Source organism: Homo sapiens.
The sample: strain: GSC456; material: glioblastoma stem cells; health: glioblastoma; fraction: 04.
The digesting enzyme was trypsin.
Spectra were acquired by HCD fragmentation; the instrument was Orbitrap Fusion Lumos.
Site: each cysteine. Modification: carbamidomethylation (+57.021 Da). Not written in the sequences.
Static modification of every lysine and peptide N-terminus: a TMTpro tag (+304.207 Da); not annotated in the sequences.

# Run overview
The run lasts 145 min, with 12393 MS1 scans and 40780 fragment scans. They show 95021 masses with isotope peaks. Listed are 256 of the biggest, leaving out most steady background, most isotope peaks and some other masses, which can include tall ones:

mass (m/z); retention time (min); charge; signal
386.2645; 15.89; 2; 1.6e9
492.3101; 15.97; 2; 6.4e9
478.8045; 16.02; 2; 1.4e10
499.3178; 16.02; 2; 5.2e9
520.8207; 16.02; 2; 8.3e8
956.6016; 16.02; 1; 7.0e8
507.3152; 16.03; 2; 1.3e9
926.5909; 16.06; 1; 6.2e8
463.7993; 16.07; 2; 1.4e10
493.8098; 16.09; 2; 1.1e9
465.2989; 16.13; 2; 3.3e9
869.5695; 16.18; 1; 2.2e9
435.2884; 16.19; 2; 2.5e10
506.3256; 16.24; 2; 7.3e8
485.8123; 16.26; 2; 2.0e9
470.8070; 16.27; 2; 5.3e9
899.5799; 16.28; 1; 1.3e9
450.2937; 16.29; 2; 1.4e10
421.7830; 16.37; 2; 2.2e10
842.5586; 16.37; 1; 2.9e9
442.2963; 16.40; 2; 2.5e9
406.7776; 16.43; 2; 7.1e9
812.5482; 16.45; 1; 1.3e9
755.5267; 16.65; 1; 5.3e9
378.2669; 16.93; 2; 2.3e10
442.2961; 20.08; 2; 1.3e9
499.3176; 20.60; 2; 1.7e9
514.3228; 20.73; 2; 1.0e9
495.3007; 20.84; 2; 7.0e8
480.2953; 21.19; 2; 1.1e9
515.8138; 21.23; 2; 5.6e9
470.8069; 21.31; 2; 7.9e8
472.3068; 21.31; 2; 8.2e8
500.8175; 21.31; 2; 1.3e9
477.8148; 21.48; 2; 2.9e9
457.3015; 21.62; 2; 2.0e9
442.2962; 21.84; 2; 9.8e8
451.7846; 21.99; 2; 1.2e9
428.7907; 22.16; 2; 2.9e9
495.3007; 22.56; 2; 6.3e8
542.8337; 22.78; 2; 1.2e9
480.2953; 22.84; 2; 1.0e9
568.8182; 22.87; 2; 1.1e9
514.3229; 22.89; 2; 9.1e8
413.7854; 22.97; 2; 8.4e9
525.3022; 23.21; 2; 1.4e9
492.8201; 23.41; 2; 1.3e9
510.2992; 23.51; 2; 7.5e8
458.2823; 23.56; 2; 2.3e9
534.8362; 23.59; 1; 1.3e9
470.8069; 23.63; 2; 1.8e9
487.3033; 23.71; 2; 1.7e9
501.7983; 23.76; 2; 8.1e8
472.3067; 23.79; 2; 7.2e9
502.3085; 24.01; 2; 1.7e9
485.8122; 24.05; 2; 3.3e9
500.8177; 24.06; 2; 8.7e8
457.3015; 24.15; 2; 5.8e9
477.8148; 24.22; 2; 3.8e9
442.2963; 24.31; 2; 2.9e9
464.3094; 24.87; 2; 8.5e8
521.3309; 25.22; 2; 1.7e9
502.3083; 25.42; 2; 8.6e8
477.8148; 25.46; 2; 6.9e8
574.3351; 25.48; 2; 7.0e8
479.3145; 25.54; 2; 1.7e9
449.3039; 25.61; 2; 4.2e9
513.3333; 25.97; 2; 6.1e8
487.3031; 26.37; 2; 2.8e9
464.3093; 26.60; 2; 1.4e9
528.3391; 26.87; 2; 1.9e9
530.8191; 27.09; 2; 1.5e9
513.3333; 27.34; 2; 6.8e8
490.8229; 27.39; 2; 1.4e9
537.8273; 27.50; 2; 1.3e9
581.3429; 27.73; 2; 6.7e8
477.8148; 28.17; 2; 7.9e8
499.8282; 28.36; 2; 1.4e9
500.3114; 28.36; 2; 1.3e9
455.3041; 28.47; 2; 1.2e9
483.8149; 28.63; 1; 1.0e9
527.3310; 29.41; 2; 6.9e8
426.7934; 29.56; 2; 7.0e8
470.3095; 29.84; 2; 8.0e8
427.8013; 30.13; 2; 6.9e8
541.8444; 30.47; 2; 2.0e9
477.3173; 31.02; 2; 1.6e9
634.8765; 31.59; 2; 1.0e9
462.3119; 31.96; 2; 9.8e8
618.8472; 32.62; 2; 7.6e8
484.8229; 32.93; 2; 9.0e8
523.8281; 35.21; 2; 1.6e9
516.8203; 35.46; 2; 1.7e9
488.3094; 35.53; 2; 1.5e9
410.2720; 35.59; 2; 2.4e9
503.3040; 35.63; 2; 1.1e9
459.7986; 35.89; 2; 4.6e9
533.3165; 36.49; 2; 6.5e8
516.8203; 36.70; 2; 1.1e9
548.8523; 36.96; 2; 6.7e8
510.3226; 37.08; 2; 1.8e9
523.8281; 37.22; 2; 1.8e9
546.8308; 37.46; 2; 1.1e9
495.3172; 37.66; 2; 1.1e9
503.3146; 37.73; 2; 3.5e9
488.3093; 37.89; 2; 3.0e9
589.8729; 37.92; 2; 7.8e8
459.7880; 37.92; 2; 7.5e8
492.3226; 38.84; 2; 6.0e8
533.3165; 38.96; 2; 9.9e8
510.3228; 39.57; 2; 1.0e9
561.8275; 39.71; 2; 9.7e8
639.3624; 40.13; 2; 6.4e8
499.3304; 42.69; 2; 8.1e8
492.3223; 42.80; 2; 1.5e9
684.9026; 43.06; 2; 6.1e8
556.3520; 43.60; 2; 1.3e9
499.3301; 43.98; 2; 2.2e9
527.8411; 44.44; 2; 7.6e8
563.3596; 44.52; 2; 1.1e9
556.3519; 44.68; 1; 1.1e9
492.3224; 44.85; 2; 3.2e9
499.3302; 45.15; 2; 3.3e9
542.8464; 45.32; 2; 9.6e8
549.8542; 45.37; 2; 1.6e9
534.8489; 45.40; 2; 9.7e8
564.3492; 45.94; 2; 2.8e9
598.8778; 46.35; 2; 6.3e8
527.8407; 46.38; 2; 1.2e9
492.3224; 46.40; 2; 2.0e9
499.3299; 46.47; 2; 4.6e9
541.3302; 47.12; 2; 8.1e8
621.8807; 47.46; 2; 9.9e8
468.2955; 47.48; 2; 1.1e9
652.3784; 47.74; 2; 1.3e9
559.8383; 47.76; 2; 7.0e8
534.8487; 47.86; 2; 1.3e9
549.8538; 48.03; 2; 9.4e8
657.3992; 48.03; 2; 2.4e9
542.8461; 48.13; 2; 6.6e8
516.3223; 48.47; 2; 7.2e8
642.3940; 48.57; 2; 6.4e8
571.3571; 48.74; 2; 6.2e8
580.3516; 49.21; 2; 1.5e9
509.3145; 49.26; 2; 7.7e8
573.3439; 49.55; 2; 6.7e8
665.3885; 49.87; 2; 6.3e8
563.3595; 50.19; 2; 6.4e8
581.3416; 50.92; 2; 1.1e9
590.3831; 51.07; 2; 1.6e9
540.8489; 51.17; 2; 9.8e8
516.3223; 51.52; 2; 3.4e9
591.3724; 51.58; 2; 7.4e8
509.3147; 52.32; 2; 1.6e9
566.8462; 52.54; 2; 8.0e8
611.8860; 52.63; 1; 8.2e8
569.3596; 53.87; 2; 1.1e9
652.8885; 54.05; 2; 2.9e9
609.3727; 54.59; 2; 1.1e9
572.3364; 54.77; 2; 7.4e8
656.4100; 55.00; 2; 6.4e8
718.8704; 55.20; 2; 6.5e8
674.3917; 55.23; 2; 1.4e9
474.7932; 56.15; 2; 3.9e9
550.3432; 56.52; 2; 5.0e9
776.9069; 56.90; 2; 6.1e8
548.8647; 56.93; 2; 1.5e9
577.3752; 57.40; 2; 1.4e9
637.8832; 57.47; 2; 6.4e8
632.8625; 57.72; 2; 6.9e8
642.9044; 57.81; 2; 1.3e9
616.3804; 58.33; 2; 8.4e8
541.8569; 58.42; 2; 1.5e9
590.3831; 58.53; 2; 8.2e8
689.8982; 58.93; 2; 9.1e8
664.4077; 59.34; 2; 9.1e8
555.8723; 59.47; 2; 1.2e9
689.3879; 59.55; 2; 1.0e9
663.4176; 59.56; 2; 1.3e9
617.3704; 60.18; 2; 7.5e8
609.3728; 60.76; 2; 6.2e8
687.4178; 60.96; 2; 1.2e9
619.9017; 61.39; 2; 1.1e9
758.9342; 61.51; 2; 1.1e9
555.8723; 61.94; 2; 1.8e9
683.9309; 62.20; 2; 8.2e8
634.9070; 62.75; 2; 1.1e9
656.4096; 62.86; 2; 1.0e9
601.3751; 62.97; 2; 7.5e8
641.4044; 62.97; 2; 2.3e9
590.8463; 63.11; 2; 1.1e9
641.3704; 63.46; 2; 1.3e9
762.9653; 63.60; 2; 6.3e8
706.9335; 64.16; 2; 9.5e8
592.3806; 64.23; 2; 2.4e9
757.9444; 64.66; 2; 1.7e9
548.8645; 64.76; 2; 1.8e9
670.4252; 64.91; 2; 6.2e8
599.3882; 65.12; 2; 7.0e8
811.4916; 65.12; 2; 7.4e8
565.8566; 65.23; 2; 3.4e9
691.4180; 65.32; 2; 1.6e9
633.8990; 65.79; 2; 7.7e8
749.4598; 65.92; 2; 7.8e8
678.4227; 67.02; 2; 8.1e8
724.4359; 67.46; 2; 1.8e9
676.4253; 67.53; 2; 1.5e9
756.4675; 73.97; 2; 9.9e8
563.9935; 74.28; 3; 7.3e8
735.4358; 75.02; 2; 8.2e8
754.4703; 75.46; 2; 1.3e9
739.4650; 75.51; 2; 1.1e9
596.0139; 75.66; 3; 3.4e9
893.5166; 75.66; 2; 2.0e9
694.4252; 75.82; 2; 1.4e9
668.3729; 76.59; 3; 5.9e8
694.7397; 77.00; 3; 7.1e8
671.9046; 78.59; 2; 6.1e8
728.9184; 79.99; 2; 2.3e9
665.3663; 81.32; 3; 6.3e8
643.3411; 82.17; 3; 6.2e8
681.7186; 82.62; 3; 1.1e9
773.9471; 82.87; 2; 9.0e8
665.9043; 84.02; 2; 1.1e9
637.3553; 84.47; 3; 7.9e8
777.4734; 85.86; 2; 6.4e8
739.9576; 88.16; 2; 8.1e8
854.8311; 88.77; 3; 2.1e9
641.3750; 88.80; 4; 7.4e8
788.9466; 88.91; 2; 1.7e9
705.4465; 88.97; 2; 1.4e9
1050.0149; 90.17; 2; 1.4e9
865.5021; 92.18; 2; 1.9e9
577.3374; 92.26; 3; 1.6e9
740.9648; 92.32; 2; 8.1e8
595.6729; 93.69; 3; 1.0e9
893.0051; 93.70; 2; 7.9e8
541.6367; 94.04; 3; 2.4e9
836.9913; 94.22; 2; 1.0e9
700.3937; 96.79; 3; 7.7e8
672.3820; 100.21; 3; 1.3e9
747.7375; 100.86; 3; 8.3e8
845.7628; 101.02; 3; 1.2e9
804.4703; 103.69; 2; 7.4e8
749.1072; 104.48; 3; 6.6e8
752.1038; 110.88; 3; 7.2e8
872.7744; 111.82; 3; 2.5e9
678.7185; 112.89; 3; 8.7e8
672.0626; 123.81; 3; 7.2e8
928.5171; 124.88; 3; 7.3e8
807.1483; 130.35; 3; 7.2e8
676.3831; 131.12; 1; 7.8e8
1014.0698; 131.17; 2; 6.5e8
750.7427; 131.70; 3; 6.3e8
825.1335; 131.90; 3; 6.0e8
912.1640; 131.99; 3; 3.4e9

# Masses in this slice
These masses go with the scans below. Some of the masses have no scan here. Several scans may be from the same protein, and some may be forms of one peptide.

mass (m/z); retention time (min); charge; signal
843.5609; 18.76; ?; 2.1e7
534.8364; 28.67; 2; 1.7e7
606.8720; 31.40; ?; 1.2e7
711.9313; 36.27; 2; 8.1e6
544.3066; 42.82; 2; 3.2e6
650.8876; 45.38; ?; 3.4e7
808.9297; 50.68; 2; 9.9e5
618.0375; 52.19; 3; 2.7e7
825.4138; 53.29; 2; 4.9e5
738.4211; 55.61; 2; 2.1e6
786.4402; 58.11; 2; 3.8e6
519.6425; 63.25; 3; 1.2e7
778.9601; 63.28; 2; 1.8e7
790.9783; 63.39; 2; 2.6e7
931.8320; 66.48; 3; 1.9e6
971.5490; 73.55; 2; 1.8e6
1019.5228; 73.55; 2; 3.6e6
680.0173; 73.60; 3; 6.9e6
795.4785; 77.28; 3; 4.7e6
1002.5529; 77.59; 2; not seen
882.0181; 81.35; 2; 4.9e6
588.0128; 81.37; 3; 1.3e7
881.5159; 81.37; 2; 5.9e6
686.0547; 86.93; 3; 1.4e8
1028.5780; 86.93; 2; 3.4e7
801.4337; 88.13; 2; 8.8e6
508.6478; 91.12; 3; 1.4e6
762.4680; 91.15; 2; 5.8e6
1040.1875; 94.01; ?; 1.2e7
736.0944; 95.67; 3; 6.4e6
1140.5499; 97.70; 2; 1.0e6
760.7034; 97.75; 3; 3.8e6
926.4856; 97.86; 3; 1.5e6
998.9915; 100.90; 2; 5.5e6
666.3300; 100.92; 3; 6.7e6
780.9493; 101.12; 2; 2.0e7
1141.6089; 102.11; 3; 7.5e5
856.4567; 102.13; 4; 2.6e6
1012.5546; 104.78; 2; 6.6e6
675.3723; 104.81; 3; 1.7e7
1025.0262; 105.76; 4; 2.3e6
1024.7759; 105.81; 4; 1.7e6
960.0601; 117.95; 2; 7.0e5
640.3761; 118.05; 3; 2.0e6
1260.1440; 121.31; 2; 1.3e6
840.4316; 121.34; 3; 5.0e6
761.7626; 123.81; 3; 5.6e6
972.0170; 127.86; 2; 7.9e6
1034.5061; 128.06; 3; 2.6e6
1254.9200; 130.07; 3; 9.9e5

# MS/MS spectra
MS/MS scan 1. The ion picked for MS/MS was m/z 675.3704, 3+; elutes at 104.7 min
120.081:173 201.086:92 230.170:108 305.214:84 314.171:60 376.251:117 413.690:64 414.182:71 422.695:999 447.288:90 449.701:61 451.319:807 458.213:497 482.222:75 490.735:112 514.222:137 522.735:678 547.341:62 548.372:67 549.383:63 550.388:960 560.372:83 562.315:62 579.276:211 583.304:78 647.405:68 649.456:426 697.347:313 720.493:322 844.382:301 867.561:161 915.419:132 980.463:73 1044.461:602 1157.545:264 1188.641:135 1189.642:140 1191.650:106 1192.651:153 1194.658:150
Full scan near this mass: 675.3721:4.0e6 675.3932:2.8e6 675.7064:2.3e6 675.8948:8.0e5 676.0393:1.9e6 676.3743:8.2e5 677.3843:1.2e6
Likeliest peptide: YDNM[+15.9949]AELFAVVK 0.99
Source protein: Vacuolar protein sorting-associated protein 28 homolog (VPS28, Q9UK41)
Interpreted peaks:
451.319: y1
550.388: y2
649.456: y3
720.493: y4
867.561: y5
583.304: b2
697.347: b3
844.382: b4
915.419: b5
1044.461: b6
1157.545: b7
980.463: b6-CH4SO
201.086: internal AE
314.171: internal AEL
120.081: imm. F
305.214: cleaved tag

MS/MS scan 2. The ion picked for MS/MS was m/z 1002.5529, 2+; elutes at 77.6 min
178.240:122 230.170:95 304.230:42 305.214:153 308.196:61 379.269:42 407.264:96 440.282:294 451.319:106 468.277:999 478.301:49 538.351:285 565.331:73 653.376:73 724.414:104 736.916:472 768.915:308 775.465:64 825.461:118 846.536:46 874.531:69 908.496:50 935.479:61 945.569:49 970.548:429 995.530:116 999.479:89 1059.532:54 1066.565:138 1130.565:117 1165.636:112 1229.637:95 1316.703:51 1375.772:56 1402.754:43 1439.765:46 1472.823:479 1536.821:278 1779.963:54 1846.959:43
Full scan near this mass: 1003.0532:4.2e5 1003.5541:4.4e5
Likeliest peptide: YPPIVASM[+15.9949]TADSK 0.99
Source protein: Large ribosomal subunit protein mL65 (MRPS30, Q9NP92)
Interpreted peaks:
451.319: y1
538.351: y2
653.376: y3
724.414: y4
825.461: y5
1059.532: y7
1130.565: y8
1229.637: y9
1439.765: y11
1536.821: y12
768.915: y12(2+)
468.277: b1
565.331: b2
775.465: b4
874.531: b5
945.569: b6
908.496: y6-CH4SO
995.530: y7-CH4SO
1066.565: y8-CH4SO
1165.636: y9-CH4SO
1375.772: y11-CH4SO
1472.823: y12-CH4SO
736.916: y12-CH4SO(2+)
1402.754: b11-CH4SO
440.282: a1
846.536: a5
970.548: parent-CH4SO(2+)
308.196: internal PPI
407.264: internal PPIV
478.301: internal PPIVA
305.214: cleaved tag

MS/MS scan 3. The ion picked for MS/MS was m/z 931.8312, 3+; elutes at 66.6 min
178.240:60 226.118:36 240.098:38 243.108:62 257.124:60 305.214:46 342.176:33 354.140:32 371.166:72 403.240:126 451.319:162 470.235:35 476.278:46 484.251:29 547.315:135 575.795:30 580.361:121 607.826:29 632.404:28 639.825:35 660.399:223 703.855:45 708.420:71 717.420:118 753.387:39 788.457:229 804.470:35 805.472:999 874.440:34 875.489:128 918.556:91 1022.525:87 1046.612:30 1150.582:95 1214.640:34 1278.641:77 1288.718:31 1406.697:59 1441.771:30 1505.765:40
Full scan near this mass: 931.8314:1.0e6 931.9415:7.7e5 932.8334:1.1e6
Likeliest peptide: GNALGASM[+15.9949]QQQVNQQIPQEK 0.99
Source protein: ATP-dependent clpX-like chaperone, mitochondrial (CLPX, O76031)
Interpreted peaks:
451.319: y1
580.361: y2
708.420: y3
805.472: y4
403.240: y4(2+)
918.556: y5
1046.612: y6
1288.718: y8
476.278: b2
547.315: b3
660.399: b4
717.420: b5
788.457: b6
875.489: b7
1022.525: b8
1150.582: b9
1278.641: b10
1406.697: b11
1505.765: b12
1214.640: b10-CH4SO
1441.771: b12-CH4SO
632.404: a4
226.118: internal PQ
243.108: internal NQ
257.124: internal QQ
342.176: internal QVN
371.166: internal NQQ
470.235: internal QQVN
484.251: internal QQQV
305.214: cleaved tag

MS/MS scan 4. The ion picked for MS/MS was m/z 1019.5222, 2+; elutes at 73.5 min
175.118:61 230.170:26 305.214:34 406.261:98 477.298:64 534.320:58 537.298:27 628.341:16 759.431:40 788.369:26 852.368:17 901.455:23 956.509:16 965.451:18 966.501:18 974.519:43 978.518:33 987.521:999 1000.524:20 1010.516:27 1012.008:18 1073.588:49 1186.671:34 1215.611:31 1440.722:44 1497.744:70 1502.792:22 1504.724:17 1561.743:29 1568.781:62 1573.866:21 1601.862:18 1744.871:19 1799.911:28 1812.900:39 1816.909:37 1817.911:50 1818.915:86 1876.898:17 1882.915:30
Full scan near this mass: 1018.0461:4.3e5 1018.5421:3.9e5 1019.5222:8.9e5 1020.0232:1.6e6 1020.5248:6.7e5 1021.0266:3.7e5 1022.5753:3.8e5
Likeliest peptide: TAGPQSQVLCGVVM[+15.9949]DR 0.99
Source protein: Alpha-adducin (ADD1, P35611)
Interpreted peaks:
175.118: y1
852.368: y7
965.451: y8
1504.724: y13
1561.743: y14
406.261: b1
477.298: b2
534.320: b3
759.431: b5
974.519: b7
1073.588: b8
1186.671: b9
1502.792: b12
1601.862: b13
628.341: y6-CH4SO
788.369: y7-CH4SO
901.455: y8-CH4SO
1000.524: y9-CH4SO
1215.611: y11-CH4SO
1440.722: y13-CH4SO
1497.744: y14-CH4SO
1568.781: y15-CH4SO
956.509: b7-H2O
1573.866: a13
987.521: parent-CH4SO(2+)
1010.516: parent-H2O(2+)
305.214: cleaved tag

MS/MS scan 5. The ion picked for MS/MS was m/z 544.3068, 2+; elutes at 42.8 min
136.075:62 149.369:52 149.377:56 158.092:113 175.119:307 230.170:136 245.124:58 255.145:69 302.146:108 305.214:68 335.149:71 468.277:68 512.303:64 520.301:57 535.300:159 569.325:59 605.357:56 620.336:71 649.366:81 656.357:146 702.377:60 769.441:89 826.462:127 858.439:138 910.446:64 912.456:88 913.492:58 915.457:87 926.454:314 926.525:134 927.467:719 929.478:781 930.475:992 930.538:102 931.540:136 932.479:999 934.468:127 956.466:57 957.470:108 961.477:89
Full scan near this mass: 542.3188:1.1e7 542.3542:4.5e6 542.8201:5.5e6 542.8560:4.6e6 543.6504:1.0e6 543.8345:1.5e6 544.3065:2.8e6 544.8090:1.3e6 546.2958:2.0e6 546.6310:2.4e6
Likeliest peptide: YTSLGSR 0.99
Source protein: FAD synthase (FLAD1, Q8NFF5)
Interpreted peaks:
175.119: y1
620.336: y6
468.277: b1
569.325: b2
656.357: b3
769.441: b4
826.462: b5
913.492: b6
158.092: y1-NH3
245.124: y2-NH3
302.146: y3-NH3
535.300: parent-H2O(2+)
136.075: imm. Y
305.214: cleaved tag

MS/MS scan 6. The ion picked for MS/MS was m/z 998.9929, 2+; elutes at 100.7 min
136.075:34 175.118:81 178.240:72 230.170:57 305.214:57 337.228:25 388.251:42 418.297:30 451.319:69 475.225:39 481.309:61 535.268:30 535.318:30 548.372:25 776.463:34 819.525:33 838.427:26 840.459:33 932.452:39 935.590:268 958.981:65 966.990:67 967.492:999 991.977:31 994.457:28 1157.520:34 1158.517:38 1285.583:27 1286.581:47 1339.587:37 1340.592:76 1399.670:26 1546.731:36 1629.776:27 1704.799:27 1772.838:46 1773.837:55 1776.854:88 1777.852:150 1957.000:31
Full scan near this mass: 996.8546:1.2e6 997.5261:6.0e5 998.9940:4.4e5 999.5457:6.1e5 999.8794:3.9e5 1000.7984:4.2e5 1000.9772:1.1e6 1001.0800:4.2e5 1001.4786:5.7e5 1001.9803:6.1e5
Likeliest peptide: M[+15.9949]FLQYYLNEQGDR 0.90
Source protein: H/ACA ribonucleoprotein complex subunit 3 (NOP10, Q9NPE3)
Interpreted peaks:
175.118: y1
475.225: y4
994.457: y8
1157.520: y9
1285.583: y10
840.459: b4
535.318: b2-CH4SO
776.463: b4-CH4SO
966.990: parent-CH4SO(2+)
136.075: imm. Y
305.214: cleaved tag
1158.517: y9+i

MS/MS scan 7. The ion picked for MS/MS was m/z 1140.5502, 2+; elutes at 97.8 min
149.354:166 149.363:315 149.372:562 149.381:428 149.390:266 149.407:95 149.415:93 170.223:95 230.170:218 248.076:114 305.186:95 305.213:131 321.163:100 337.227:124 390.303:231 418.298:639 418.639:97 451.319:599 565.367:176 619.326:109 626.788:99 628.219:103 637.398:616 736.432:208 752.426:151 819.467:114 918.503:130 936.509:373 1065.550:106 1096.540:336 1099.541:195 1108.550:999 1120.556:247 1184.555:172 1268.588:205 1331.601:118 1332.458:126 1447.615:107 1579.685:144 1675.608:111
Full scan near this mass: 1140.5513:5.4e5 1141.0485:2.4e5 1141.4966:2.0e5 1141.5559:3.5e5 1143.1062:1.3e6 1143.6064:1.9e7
Likeliest peptide: LFGNM[+15.9949]EGDCPSDWK 0.99
Source protein: Transferrin receptor protein 1 (TFRC, P02786)
Interpreted peaks:
451.319: y1
637.398: y2
752.426: y3
936.509: y5
1096.540: y6
1268.588: y8
418.298: b1
565.367: b2
736.432: b4
1184.555: b8
918.503: y5-H2O
819.467: b5-CH4SO
1120.556: b8-CH4SO
390.303: a1
1108.550: parent-CH4SO(2+)
305.213: cleaved tag

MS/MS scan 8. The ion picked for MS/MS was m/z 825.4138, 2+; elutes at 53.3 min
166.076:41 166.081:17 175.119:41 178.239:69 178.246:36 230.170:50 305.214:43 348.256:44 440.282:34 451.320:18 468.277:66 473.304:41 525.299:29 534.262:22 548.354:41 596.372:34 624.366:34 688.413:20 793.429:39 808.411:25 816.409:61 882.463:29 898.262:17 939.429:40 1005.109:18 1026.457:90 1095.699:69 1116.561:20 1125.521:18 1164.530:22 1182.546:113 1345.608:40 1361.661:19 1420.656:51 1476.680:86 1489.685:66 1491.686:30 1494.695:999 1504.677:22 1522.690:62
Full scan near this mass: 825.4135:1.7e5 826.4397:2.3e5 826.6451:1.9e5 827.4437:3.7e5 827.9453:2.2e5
Likeliest peptide: YGVSGGGFSSASNR 0.99
Source protein: Keratin, type II cytoskeletal 3 (KRT3, P12035) (or a close relative), a common contaminant
Interpreted peaks:
175.119: y1
534.262: y5
939.429: y10
1026.457: y11
1125.521: y12
1182.546: y13
468.277: b1
525.299: b2
624.366: b3
882.463: b7
1116.561: b9
1361.661: b12
1164.530: y13-H2O
440.282: a1
596.372: a3
816.409: parent-H2O(2+)
305.214: cleaved tag

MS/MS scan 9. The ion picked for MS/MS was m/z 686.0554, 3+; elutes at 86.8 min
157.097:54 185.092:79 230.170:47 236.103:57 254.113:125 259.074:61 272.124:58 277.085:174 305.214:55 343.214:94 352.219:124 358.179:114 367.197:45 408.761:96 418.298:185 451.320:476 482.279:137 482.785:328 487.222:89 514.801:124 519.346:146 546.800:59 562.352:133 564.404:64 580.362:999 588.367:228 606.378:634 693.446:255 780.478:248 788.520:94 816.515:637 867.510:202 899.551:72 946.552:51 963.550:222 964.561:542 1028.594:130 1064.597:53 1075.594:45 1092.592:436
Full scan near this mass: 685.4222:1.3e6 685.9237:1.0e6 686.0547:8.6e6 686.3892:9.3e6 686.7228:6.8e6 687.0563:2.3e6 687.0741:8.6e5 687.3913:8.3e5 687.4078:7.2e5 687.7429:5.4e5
Likeliest peptide: ITSPLM[+15.9949]EPSSIEK 0.99
Source protein: Proteasome subunit alpha type-5 (PSMA5, P28066)
Interpreted peaks:
451.320: y1
580.362: y2
693.446: y3
780.478: y4
867.510: y5
964.561: y6
482.785: y6(2+)
418.298: b1
519.346: b2
606.378: b3
816.515: b5
963.550: b6
1092.592: b7
562.352: y2-H2O
946.552: y6-H2O
1075.594: y7-H2O
588.367: b3-H2O
899.551: b6-CH4SO
1028.594: b7-CH4SO
788.520: a5
1064.597: a7
157.097: internal SP-CO
185.092: internal SP
254.113: internal PSS-H2O
259.074: internal M[+15.9949]E-H2O
272.124: internal PSS
277.085: internal M[+15.9949]E
358.179: internal PLM[+15.9949]
487.222: internal PLM[+15.9949]E
305.214: cleaved tag

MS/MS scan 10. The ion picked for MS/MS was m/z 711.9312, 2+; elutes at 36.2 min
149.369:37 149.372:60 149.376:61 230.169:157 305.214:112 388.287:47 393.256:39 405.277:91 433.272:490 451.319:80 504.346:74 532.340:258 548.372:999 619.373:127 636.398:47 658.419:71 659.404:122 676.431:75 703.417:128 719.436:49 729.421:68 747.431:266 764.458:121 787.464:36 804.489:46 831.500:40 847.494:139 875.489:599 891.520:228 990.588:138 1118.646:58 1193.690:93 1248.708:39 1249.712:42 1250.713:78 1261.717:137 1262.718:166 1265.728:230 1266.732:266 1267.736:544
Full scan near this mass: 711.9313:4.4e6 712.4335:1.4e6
Likeliest peptide: QVSQQPK 0.99
Source protein: DNA polymerase delta subunit 3 (POLD3, Q15054)
Interpreted peaks:
451.319: y1
548.372: y2
676.431: y3
804.489: y4
891.520: y5
990.588: y6
433.272: b1
532.340: b2
619.373: b3
747.431: b4
875.489: b5
658.419: y3-H2O
659.404: y3-NH3
787.464: y4-NH3
729.421: b4-H2O
405.277: a1
504.346: a2
719.436: a4
847.494: a5
703.417: parent-NH3(2+)
305.214: cleaved tag

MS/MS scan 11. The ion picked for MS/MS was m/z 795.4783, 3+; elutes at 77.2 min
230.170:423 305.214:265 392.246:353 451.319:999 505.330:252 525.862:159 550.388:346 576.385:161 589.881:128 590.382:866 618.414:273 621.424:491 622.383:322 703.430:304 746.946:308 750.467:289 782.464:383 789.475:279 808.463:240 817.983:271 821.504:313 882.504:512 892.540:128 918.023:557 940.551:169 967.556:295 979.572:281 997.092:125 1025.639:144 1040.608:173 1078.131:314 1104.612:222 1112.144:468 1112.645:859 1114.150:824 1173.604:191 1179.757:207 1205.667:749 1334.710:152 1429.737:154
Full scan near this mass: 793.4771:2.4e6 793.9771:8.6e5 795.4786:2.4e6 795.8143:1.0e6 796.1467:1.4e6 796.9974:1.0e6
Likeliest peptide: SIIKEPESAAEAVK 0.99
Source protein: ATP-dependent clpX-like chaperone, mitochondrial (CLPX, O76031)
Interpreted peaks:
451.319: y1
550.388: y2
621.424: y3
750.467: y4
821.504: y5
892.540: y6
979.572: y7
1205.667: y9
1334.710: y10
940.551: y12(2+)
997.092: y13(2+)
392.246: b1
505.330: b2
618.414: b3
525.862: b4(2+)
1179.757: b5
590.382: b5(2+)
703.430: b7(2+)
746.946: b8(2+)
782.464: b9(2+)
817.983: b10(2+)
882.504: b11(2+)
918.023: b12(2+)
967.556: b13(2+)
789.475: parent-H2O(3+)
305.214: cleaved tag

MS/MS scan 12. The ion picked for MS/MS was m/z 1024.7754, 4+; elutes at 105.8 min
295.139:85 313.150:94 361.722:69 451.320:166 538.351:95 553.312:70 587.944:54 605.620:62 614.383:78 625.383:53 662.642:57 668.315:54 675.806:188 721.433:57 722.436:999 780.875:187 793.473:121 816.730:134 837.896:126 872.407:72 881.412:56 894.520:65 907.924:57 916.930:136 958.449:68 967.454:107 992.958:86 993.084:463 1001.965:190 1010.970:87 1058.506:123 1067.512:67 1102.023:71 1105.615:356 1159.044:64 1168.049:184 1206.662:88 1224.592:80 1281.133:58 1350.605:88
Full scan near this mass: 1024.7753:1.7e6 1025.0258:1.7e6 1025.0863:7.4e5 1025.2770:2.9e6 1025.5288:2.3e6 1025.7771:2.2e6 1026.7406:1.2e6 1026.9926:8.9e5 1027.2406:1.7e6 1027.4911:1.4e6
Likeliest peptide: EQFM[+15.9949]ENHNPINSATSISNIISIETPNTAPSSK 0.99
Source protein: RWD domain-containing protein 4 (RWDD4, Q6NW29)
Interpreted peaks:
451.320: y1
538.351: y2
625.383: y3
722.436: y4
361.722: y4(2+)
793.473: y5
894.520: y6
1105.615: y8
553.312: y8(2+)
1206.662: y9
1350.605: b8
675.806: b8(2+)
780.875: b10(2+)
837.896: b11(2+)
881.412: b12(2+)
916.930: b13(2+)
967.454: b14(2+)
1010.970: b15(2+)
1067.512: b16(2+)
1168.049: b18(2+)
1224.592: b19(2+)
1281.133: b20(2+)
872.407: b12-H2O(2+)
907.924: b13-H2O(2+)
958.449: b14-H2O(2+)
1001.965: b15-H2O(2+)
1058.506: b16-H2O(2+)
1102.023: b17-H2O(2+)
1159.044: b18-H2O(2+)
295.139: internal TPN-H2O
313.150: internal TPN

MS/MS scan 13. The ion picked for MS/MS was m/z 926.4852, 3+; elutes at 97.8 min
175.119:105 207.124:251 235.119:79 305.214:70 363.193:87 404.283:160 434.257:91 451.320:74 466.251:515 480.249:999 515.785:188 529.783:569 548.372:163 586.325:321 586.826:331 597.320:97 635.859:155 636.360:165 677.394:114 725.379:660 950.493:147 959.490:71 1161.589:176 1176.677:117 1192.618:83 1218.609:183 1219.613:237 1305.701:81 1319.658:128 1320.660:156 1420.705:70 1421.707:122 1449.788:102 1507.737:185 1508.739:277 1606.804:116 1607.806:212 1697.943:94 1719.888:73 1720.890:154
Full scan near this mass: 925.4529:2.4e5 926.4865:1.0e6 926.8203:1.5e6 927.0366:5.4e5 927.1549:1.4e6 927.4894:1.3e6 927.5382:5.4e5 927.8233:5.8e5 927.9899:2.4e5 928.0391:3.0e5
Likeliest peptide: EYQPHVIVSTTGPNPFTTLTDR 0.99
Source protein: Alpha-adducin (ADD1, P35611)
Interpreted peaks:
175.119: y1
950.493: y8
1161.589: y10
1218.609: y11
1319.658: y12
1420.705: y13
1507.737: y14
1606.804: y15
1719.888: y16
434.257: b1
597.320: b2
725.379: b3
959.490: b5
480.249: b5(2+)
529.783: b6(2+)
586.325: b7(2+)
635.859: b8(2+)
207.124: internal PH-CO
235.119: internal PH
305.214: cleaved tag
586.826: b7(2+)+i
636.360: b8(2+)+i
1219.613: y11+i
1320.660: y12+i
1508.739: y14+i
1607.806: y15+i

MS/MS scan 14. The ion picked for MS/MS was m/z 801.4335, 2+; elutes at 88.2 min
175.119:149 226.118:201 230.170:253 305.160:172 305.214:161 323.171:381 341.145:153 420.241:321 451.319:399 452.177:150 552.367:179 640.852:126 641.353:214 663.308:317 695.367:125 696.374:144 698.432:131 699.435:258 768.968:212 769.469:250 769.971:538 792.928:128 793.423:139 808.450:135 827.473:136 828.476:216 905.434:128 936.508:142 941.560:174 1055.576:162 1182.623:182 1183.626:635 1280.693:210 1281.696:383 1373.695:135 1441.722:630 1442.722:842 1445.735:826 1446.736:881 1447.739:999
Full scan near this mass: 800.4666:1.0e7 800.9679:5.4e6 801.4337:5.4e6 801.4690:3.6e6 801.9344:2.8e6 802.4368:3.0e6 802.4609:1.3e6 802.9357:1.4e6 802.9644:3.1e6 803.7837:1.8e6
Likeliest peptide: DQFLQLSQYR 0.90
Source protein: GDH/6PGL endoplasmic bifunctional protein (H6PD, O95479)
Interpreted peaks:
175.119: y1
1182.623: y9
420.241: b1
695.367: b3
808.450: b4
936.508: b5
305.214: cleaved tag

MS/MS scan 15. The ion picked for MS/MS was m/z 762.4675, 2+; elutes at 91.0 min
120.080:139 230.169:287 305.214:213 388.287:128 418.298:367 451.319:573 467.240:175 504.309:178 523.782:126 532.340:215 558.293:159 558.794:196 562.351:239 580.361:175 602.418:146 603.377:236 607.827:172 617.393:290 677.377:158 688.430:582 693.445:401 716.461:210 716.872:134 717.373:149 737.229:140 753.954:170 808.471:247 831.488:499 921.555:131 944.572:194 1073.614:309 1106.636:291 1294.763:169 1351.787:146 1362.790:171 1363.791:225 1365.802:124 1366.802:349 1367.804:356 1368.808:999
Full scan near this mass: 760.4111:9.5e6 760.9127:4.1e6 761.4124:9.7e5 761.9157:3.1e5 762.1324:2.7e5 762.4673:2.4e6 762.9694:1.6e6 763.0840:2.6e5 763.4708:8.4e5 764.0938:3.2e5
Likeliest peptide: LNALDLEK 0.99
Source protein: Eukaryotic elongation factor 2 kinase (EEF2K, O00418)
Interpreted peaks:
451.319: y1
580.361: y2
693.445: y3
808.471: y4
921.555: y5
1106.636: y7
418.298: b1
532.340: b2
603.377: b3
716.461: b4
831.488: b5
944.572: b6
1073.614: b7
562.351: y2-H2O
753.954: parent-NH3(2+)
305.214: cleaved tag

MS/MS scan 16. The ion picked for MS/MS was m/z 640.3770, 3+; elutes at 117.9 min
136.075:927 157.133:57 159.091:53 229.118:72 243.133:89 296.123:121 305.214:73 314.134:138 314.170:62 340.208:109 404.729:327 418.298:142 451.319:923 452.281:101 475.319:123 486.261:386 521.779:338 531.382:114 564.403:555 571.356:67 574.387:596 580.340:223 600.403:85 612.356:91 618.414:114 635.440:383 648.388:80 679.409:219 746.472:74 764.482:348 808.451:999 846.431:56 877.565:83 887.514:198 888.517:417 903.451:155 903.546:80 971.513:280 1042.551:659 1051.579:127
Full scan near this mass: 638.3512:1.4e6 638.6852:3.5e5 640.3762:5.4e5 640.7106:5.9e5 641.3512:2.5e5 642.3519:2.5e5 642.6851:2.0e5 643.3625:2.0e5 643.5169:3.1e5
Likeliest peptide: FQVEYAIEAIK 0.99
Source protein: Proteasome subunit alpha type-5 (PSMA5, P28066)
Interpreted peaks:
451.319: y1
564.403: y2
635.440: y3
764.482: y4
877.565: y5
452.281: b1
580.340: b2
679.409: b3
808.451: b4
971.513: b5
1042.551: b6
618.414: y3-NH3
746.472: y4-H2O
229.118: internal VE
243.133: internal IE
314.170: internal AIE
136.075: imm. Y
305.214: cleaved tag

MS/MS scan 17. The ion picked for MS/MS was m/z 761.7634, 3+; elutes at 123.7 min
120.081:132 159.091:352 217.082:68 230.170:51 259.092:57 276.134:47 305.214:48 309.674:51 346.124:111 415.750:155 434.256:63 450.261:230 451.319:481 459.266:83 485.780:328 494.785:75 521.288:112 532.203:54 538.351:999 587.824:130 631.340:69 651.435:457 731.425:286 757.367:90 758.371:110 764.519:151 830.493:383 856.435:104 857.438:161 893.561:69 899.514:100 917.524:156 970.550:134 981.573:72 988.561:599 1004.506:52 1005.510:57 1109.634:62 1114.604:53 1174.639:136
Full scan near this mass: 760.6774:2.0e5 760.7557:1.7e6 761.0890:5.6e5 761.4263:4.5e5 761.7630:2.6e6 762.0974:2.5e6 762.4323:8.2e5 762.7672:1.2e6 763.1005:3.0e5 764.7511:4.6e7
Likeliest peptide: ESPLVSAWSEELISK 0.99
Source protein: GDH/6PGL endoplasmic bifunctional protein (H6PD, O95479)
Interpreted peaks:
451.319: y1
538.351: y2
651.435: y3
764.519: y4
893.561: y5
1109.634: y7
434.256: b1
521.288: b2
731.425: b4
830.493: b5
917.524: b6
988.561: b7
1174.639: b8
899.514: b6-H2O
970.550: b7-H2O
217.082: internal SE
259.092: internal EE
346.124: internal SEE
532.203: internal WSEE
159.091: imm. W
305.214: cleaved tag

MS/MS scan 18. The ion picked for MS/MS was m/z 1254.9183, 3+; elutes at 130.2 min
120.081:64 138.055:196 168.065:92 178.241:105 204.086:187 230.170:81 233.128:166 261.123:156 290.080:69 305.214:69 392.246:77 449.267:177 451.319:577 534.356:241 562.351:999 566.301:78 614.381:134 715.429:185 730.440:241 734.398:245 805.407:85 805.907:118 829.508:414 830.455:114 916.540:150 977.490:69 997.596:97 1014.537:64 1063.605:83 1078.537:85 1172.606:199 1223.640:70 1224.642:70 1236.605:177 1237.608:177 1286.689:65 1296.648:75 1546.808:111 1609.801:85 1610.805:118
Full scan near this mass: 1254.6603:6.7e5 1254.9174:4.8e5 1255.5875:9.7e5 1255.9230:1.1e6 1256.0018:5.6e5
Likeliest peptide: SGIPAVSFCFCEDTDYPYLGTTM[+15.9949]DTYK 0.99
Source protein: Transferrin receptor protein 1 (TFRC, P02786)
Interpreted peaks:
451.319: y1
614.381: y2
715.429: y3
830.455: y4
977.490: y5
1078.537: y6
1236.605: y8
1609.801: y11
805.407: y11(2+)
392.246: b1
449.267: b2
562.351: b3
730.440: b5
829.508: b6
916.540: b7
1063.605: b8
1223.640: b9
1014.537: y6-CH4SO
1172.606: y8-CH4SO
534.356: a3
233.128: internal YP-CO
261.123: internal YP
290.080: internal CE
120.081: imm. F
305.214: cleaved tag
805.907: y11(2+)+i
1224.642: b9+i
1237.608: y8+i
1610.805: y11+i

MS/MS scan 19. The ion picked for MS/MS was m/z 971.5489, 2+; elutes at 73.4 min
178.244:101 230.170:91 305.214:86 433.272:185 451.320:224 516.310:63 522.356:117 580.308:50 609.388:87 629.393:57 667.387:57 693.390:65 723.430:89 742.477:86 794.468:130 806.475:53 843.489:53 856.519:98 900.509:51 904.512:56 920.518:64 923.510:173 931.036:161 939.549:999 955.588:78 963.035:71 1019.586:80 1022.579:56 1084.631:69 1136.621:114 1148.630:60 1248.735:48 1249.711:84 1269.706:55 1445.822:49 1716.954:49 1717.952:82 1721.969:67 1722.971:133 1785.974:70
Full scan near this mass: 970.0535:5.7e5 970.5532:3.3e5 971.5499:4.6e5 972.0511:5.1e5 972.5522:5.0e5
Likeliest peptide: QM[+15.9949]LLNVEANSAK 0.99
Source protein: Fibronectin type III and SPRY domain-containing protein 1 (FSD1, Q9BTV5)
Interpreted peaks:
451.320: y1
522.356: y2
609.388: y3
723.430: y4
794.468: y5
923.510: y6
1022.579: y7
1136.621: y8
1249.711: y9
433.272: b1
580.308: b2
693.390: b3
806.475: b4
920.518: b5
1019.586: b6
1148.630: b7
1445.822: y11-CH4SO
516.310: b2-CH4SO
629.393: b3-CH4SO
742.477: b4-CH4SO
856.519: b5-CH4SO
955.588: b6-CH4SO
1084.631: b7-CH4SO
1269.706: b9-CH4SO
939.549: parent-CH4SO(2+)
963.035: parent-NH3(2+)
305.214: cleaved tag

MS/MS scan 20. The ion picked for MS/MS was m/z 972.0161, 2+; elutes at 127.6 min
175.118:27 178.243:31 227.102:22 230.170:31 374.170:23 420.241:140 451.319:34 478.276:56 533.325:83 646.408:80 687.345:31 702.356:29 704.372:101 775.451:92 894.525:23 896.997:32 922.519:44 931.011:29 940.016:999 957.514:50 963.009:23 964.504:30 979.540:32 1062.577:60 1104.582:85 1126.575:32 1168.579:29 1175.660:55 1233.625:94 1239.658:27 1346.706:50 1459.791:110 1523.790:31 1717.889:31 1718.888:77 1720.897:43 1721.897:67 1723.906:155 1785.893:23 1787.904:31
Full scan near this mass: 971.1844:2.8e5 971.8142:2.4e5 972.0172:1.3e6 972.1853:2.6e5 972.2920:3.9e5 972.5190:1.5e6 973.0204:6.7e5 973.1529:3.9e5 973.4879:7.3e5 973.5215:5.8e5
Likeliest peptide: DLIEFGM[+15.9949]IPEFVGR 0.99
Source protein: ATP-dependent clpX-like chaperone, mitochondrial (CLPX, O76031)
Interpreted peaks:
175.118: y1
478.276: y4
704.372: y6
1168.579: y10
1523.790: y13
420.241: b1
533.325: b2
646.408: b3
775.451: b4
922.519: b5
979.540: b6
1126.575: b7
1239.658: b8
687.345: y6-NH3
957.514: y9-CH4SO
1104.582: y10-CH4SO
1233.625: y11-CH4SO
1346.706: y12-CH4SO
1459.791: y13-CH4SO
1062.577: b7-CH4SO
1175.660: b8-CH4SO
894.525: a5
940.016: parent-CH4SO(2+)
963.009: parent-H2O(2+)
374.170: internal PEF

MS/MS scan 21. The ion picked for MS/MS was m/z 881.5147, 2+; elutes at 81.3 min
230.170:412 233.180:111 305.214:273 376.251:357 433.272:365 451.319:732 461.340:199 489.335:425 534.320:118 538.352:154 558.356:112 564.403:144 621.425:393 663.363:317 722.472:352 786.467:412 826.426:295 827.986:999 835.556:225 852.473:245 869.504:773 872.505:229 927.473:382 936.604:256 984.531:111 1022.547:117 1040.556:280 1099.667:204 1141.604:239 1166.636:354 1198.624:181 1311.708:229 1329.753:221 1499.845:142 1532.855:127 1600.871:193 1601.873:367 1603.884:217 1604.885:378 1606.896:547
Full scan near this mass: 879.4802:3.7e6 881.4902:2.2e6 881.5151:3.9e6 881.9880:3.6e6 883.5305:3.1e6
Likeliest peptide: QTEYTLTGLK 0.99
Source protein: Fibronectin type III and SPRY domain-containing protein 1 (FSD1, Q9BTV5)
Interpreted peaks:
451.319: y1
564.403: y2
621.425: y3
722.472: y4
835.556: y5
936.604: y6
1099.667: y7
1329.753: y9
433.272: b1
534.320: b2
663.363: b3
826.426: b4
927.473: b5
1040.556: b6
1141.604: b7
1198.624: b8
1311.708: b9
1022.547: b6-H2O
872.505: parent-H2O(2+)
305.214: cleaved tag

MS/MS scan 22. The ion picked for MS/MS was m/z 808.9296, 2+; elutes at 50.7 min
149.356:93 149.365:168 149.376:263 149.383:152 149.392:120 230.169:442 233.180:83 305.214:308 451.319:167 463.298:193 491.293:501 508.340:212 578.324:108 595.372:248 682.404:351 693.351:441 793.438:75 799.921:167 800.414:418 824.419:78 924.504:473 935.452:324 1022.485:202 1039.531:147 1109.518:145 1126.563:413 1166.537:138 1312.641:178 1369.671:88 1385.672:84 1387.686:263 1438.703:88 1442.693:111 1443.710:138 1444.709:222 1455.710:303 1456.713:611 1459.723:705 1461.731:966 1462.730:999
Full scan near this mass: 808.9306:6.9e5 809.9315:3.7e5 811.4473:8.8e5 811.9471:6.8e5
Likeliest peptide: WSDNQSSGK 0.99
Source protein: Ribonuclease 3 (DROSHA, Q9NRR4)
Interpreted peaks:
451.319: y1
508.340: y2
595.372: y3
682.404: y4
924.504: y6
1039.531: y7
1126.563: y8
491.293: b1
578.324: b2
693.351: b3
935.452: b5
1022.485: b6
1109.518: b7
1166.537: b8
793.438: y5-NH3
463.298: a1
799.921: parent-H2O(2+)
800.414: parent-NH3(2+)
305.214: cleaved tag

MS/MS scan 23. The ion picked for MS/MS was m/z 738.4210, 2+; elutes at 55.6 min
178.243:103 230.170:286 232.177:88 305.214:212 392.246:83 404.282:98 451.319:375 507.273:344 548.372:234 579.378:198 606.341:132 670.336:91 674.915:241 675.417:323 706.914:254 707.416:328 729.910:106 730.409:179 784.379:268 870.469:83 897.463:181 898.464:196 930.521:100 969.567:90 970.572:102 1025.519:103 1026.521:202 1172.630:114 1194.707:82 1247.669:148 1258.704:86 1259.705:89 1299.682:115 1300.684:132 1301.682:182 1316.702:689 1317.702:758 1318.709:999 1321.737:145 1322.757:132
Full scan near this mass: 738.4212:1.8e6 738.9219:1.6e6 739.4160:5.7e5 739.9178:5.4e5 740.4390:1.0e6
Likeliest peptide: SDYNIQK 0.99
Source protein: Ubiquitin-ribosomal protein eL40 fusion protein (UBA52, P62987) (or a close relative)
Interpreted peaks:
451.319: y1
579.378: y2
969.567: y5
392.246: b1
507.273: b2
670.336: b3
784.379: b4
897.463: b5
1025.519: b6
729.910: parent-NH3(2+)
305.214: cleaved tag
730.409: parent-NH3(2+)+i
898.464: b5+i
970.572: y5+i

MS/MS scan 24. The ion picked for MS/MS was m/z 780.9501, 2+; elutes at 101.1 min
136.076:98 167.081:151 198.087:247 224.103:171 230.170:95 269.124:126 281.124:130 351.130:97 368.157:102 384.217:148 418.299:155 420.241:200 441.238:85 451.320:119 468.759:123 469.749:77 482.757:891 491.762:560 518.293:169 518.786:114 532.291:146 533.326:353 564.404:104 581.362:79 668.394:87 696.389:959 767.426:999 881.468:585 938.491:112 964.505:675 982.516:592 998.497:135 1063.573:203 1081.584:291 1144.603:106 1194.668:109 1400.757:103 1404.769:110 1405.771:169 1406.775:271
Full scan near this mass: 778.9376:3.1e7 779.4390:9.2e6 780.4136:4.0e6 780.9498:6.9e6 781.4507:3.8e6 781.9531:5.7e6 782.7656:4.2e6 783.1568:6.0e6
Likeliest peptide: IYDREEK 0.35; LYWDDLK 0.20
Interpreted peaks, taking the likeliest candidate:
451.320: y1
418.299: b1
581.362: b2
696.389: b3
964.505: b5-NH3
482.757: b5-NH3(2+)
668.394: a3
136.076: imm. Y

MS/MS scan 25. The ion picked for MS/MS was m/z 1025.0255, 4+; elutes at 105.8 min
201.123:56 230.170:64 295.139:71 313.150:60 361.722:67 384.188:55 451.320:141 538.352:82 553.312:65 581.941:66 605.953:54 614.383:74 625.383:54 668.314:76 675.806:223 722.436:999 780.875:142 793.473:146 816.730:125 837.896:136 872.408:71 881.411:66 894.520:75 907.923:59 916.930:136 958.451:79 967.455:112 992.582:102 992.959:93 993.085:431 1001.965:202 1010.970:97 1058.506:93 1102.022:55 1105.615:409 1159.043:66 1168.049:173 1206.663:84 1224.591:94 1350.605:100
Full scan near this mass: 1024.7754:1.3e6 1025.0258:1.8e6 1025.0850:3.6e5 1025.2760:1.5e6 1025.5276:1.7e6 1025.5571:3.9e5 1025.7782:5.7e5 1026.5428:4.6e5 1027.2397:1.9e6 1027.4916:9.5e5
Likeliest peptide: EQFM[+15.9949]ENHNPINSATSISNIISIETPNTAPSSK as its M+1 isotope 0.99
Source protein: RWD domain-containing protein 4 (RWDD4, Q6NW29)
Interpreted peaks:
451.320: y1
538.352: y2
625.383: y3
722.436: y4
361.722: y4(2+)
793.473: y5
894.520: y6
1105.615: y8
553.312: y8(2+)
1206.663: y9
1350.605: b8
675.806: b8(2+)
780.875: b10(2+)
837.896: b11(2+)
881.411: b12(2+)
916.930: b13(2+)
967.455: b14(2+)
1010.970: b15(2+)
1168.049: b18(2+)
1224.591: b19(2+)
872.408: b12-H2O(2+)
907.923: b13-H2O(2+)
958.451: b14-H2O(2+)
1001.965: b15-H2O(2+)
1058.506: b16-H2O(2+)
1102.022: b17-H2O(2+)
1159.043: b18-H2O(2+)
201.123: internal SI
295.139: internal TPN-H2O
313.150: internal TPN
384.188: internal PNTA

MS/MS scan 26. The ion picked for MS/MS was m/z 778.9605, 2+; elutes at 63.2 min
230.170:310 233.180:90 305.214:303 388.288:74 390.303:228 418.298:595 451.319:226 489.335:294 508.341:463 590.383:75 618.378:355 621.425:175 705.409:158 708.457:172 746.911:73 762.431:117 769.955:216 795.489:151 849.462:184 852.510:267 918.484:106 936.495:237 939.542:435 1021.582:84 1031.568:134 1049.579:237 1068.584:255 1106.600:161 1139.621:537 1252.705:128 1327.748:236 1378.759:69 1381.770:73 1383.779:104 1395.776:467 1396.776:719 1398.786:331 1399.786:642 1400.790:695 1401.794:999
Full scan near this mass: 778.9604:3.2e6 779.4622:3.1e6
Likeliest peptide: LAESGSSLGK 0.99
Source protein: FAD synthase (FLAD1, Q8NFF5)
Interpreted peaks:
451.319: y1
508.341: y2
621.425: y3
708.457: y4
795.489: y5
852.510: y6
939.542: y7
1068.584: y8
1139.621: y9
418.298: b1
489.335: b2
618.378: b3
705.409: b4
762.431: b5
849.462: b6
936.495: b7
1049.579: b8
1106.600: b9
918.484: b7-H2O
1031.568: b8-H2O
390.303: a1
590.383: a3
1021.582: a8
769.955: parent-H2O(2+)
305.214: cleaved tag

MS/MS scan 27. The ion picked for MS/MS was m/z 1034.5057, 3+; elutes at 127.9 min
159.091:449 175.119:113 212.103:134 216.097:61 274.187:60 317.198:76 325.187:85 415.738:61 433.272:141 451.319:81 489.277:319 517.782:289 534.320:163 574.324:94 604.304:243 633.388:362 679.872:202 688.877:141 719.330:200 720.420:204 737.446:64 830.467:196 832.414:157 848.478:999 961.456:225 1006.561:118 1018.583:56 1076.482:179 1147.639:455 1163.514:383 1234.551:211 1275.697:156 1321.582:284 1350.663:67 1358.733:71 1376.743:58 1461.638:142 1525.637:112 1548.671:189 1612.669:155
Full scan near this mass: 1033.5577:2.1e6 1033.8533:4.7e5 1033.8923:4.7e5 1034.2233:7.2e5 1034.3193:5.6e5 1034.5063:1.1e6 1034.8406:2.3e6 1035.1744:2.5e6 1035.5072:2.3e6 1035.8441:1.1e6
Likeliest peptide: QTVSQWLQTLSGM[+15.9949]SASDELDDSQVR 0.99
Source protein: Vacuolar protein sorting-associated protein 28 homolog (VPS28, Q9UK41)
Interpreted peaks:
175.119: y1
274.187: y2
489.277: y4
604.304: y5
719.330: y6
832.414: y7
961.456: y8
1076.482: y9
1163.514: y10
1234.551: y11
1321.582: y12
1525.637: y14
1612.669: y15
433.272: b1
534.320: b2
633.388: b3
720.420: b4
848.478: b5
1147.639: b7
1275.697: b8
1376.743: b9
1461.638: y14-CH4SO
1548.671: y15-CH4SO
830.467: b5-H2O
1358.733: b9-H2O
216.097: internal SQ
159.091: imm. W

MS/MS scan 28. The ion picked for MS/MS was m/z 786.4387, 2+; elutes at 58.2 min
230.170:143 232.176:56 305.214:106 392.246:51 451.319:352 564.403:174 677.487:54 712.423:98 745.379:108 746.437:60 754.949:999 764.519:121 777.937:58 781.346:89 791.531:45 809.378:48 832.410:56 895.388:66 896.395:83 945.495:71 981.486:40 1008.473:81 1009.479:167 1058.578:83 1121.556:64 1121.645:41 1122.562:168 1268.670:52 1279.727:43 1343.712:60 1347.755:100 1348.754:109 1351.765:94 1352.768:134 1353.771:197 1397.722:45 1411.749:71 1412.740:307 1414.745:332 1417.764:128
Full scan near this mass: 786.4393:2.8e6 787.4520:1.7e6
Likeliest peptide: SGGCDNLIK 0.99
Source protein: Protein SEC13 homolog (SEC13, P55735)
Interpreted peaks:
451.319: y1
564.403: y2
677.487: y3
791.531: y4
392.246: b1
781.346: b5
895.388: b6
1008.473: b7
1121.556: b8
305.214: cleaved tag

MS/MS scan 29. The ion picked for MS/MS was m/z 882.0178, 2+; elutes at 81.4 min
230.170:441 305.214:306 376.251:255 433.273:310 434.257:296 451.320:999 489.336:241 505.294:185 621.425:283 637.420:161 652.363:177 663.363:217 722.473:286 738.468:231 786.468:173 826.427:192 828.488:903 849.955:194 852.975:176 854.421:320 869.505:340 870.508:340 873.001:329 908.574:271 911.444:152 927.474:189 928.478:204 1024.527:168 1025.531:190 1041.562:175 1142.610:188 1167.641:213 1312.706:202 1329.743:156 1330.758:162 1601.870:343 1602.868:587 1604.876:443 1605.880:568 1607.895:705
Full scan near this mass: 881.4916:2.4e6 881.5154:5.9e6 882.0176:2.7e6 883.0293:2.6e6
Likeliest peptide: QTEYTLTGLK as its M+1 isotope 0.99
Source protein: Fibronectin type III and SPRY domain-containing protein 1 (FSD1, Q9BTV5)
Interpreted peaks:
451.320: y1
621.425: y3
722.473: y4
433.273: b1
663.363: b3
826.427: b4
927.474: b5
873.001: parent-NH3(2+)
305.214: cleaved tag
928.478: b5+i

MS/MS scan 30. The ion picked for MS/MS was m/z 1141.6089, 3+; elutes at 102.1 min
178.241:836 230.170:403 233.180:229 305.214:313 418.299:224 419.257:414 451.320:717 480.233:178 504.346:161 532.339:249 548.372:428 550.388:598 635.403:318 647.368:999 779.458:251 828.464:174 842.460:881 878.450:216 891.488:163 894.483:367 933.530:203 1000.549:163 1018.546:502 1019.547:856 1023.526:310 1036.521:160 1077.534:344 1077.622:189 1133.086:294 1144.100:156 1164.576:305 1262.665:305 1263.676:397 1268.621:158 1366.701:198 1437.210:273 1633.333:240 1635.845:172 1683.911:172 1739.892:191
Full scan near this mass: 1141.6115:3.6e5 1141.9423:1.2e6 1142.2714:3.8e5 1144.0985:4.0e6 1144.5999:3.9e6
Likeliest peptide: NICWGTQSKPLYETIEDNDVK 0.99
Source protein: Large ribosomal subunit protein mL65 (MRPS30, Q9NP92)
Interpreted peaks:
451.320: y1
550.388: y2
779.458: y4
894.483: y5
1023.526: y6
1366.701: y9
1739.892: y12
419.257: b1
532.339: b2
878.450: b4
1036.521: b6
1164.576: b7
1683.911: b9
842.460: b9(2+)
1144.100: b14(2+)
1437.210: b19(2+)
504.346: a2
305.214: cleaved tag

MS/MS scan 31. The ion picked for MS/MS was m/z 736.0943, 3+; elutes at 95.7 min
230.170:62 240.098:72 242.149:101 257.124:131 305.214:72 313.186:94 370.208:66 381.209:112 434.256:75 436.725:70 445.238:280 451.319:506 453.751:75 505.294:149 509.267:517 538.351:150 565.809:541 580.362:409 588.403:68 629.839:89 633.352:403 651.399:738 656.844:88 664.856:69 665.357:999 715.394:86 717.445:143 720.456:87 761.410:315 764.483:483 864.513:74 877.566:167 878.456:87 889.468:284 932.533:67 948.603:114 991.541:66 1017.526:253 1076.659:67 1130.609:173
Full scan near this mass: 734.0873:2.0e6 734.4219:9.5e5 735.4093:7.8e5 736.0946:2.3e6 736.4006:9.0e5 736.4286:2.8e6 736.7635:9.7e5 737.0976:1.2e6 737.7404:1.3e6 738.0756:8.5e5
Likeliest peptide: EAQQQQLQALIAEK 0.99
Source protein: Intraflagellar transport protein 20 homolog (IFT20, Q8IY31)
Interpreted peaks:
451.319: y1
580.362: y2
651.399: y3
764.483: y4
877.566: y5
948.603: y6
1076.659: y7
434.256: b1
505.294: b2
633.352: b3
761.410: b4
889.468: b5
1017.526: b6
1130.609: b7
242.149: internal QL
257.124: internal QQ
313.186: internal LQA
370.208: internal QQL
305.214: cleaved tag

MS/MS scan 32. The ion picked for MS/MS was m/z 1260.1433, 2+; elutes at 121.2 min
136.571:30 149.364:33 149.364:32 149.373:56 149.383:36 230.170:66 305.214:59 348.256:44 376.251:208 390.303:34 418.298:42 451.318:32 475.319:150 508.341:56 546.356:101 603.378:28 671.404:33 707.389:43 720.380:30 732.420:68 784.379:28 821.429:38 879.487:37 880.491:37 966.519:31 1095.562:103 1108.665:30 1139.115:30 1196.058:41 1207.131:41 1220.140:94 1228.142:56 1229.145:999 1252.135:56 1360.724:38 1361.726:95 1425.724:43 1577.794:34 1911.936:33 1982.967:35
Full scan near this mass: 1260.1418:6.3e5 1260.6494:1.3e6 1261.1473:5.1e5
Likeliest peptide: AVAGEFSEPVTLETPAFM[+15.9949]FR 0.90
Source protein: Fibronectin type III and SPRY domain-containing protein 1 (FSD1, Q9BTV5)
Interpreted peaks:
784.379: y6
376.251: b1
475.319: b2
546.356: b3
603.378: b4
732.420: b5
879.487: b6
966.519: b7
1095.562: b8
720.380: y6-CH4SO
821.429: y7-CH4SO
1360.724: y12-CH4SO
348.256: a1
1228.142: parent-CH4SO(2+)
305.214: cleaved tag
880.491: b6+i

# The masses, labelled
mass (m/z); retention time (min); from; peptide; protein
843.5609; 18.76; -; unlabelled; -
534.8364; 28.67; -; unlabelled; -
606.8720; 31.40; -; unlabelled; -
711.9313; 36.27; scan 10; QVSQQPK; POLD3
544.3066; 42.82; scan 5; YTSLGSR; FLAD1
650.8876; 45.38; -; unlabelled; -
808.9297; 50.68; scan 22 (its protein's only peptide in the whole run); WSDNQSSGK; DROSHA (rests on one peptide)
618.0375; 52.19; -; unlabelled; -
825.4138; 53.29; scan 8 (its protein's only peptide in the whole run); YGVSGGGFSSASNR; KRT3 (or a close relative), a contaminant (rests on one peptide)
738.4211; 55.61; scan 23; SDYNIQK; UBA52 (or a close relative)
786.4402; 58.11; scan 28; SGGCDNLIK; SEC13
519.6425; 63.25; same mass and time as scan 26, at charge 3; LAESGSSLGK; FLAD1
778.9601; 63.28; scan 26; LAESGSSLGK; FLAD1
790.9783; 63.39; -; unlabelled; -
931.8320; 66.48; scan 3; GNALGASM[+15.9949]QQQVNQQIPQEK; CLPX
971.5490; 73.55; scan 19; QM[+15.9949]LLNVEANSAK; FSD1
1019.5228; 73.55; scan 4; TAGPQSQVLCGVVM[+15.9949]DR; ADD1
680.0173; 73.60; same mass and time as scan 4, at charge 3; TAGPQSQVLCGVVM[+15.9949]DR; ADD1
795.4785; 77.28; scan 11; SIIKEPESAAEAVK; CLPX
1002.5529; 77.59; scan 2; YPPIVASM[+15.9949]TADSK; MRPS30
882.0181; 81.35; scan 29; QTEYTLTGLK as its M+1 isotope; FSD1
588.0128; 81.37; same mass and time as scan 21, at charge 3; QTEYTLTGLK; FSD1
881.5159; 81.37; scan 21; QTEYTLTGLK; FSD1
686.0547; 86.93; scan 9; ITSPLM[+15.9949]EPSSIEK; PSMA5
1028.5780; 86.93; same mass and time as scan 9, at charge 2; ITSPLM[+15.9949]EPSSIEK; PSMA5
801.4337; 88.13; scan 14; DQFLQLSQYR; H6PD
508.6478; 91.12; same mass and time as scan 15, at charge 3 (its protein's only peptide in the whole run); LNALDLEK; EEF2K (rests on one peptide)
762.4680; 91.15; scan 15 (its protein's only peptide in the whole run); LNALDLEK; EEF2K (rests on one peptide)
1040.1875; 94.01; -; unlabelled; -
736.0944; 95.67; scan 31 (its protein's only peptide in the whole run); EAQQQQLQALIAEK; IFT20 (rests on one peptide)
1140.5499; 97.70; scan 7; LFGNM[+15.9949]EGDCPSDWK; TFRC
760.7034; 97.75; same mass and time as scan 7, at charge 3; LFGNM[+15.9949]EGDCPSDWK; TFRC
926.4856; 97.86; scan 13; EYQPHVIVSTTGPNPFTTLTDR; ADD1
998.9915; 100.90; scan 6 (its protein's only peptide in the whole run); M[+15.9949]FLQYYLNEQGDR; NOP10 (rests on one peptide)
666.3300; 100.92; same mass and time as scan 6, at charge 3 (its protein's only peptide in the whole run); M[+15.9949]FLQYYLNEQGDR; NOP10 (rests on one peptide)
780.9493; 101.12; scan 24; IYDREEK (only a guess); -
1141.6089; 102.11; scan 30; NICWGTQSKPLYETIEDNDVK; MRPS30
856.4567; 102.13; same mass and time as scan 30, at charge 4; NICWGTQSKPLYETIEDNDVK; MRPS30
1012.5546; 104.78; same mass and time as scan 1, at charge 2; YDNM[+15.9949]AELFAVVK; VPS28
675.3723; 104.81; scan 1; YDNM[+15.9949]AELFAVVK; VPS28
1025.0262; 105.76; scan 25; EQFM[+15.9949]ENHNPINSATSISNIISIETPNTAPSSK as its M+1 isotope; RWDD4
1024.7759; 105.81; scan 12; EQFM[+15.9949]ENHNPINSATSISNIISIETPNTAPSSK; RWDD4
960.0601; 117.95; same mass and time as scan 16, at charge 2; FQVEYAIEAIK; PSMA5
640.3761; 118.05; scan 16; FQVEYAIEAIK; PSMA5
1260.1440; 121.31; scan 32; AVAGEFSEPVTLETPAFM[+15.9949]FR; FSD1
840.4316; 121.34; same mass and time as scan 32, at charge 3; AVAGEFSEPVTLETPAFM[+15.9949]FR; FSD1
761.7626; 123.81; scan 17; ESPLVSAWSEELISK; H6PD
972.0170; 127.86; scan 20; DLIEFGM[+15.9949]IPEFVGR; CLPX
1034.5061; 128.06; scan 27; QTVSQWLQTLSGM[+15.9949]SASDELDDSQVR; VPS28
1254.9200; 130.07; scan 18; SGIPAVSFCFCEDTDYPYLGTTM[+15.9949]DTYK; TFRC

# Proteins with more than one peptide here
- Scans 1 and 27: 2 peptides of Vacuolar protein sorting-associated protein 28 homolog (VPS28, Q9UK41). These scans cover residues 36-47 and 178-202 of its 221 residues.
- Scans 2 and 30: 2 peptides of Large ribosomal subunit protein mL65 (MRPS30, Q9NP92). These scans cover residues 44-56 and 391-411 of its 439 residues.
- Scans 3, 11 and 20: 3 peptides of ATP-dependent clpX-like chaperone, mitochondrial (CLPX, O76031). These scans cover residues 145-158, 250-269 and 486-499 of its 633 residues.
- Scans 4 and 13: 2 peptides of Alpha-adducin (ADD1, P35611). These scans cover residues 516-531 and 549-570 of its 737 residues.
- Scans 5 and 26: 2 peptides of FAD synthase (FLAD1, Q8NFF5). These scans cover residues 369-378 and 544-550 of its 587 residues.
- Scans 7 and 18: 2 peptides of Transferrin receptor protein 1 (TFRC, P02786). These scans cover residues 345-358 and 548-574 of its 760 residues.
- Scans 9 and 16: 2 peptides of Proteasome subunit alpha type-5 (PSMA5, P28066). These scans cover residues 22-32 and 54-66 of its 241 residues.
- Scans 14 and 17: 2 peptides of GDH/6PGL endoplasmic bifunctional protein (H6PD, O95479). These scans cover residues 100-109 and 552-566 of its 791 residues.
- Scans 19, 21, 29 and 32: 3 peptides of Fibronectin type III and SPRY domain-containing protein 1 (FSD1, Q9BTV5). These scans cover residues 31-42, 227-236 and 252-271 of its 496 residues.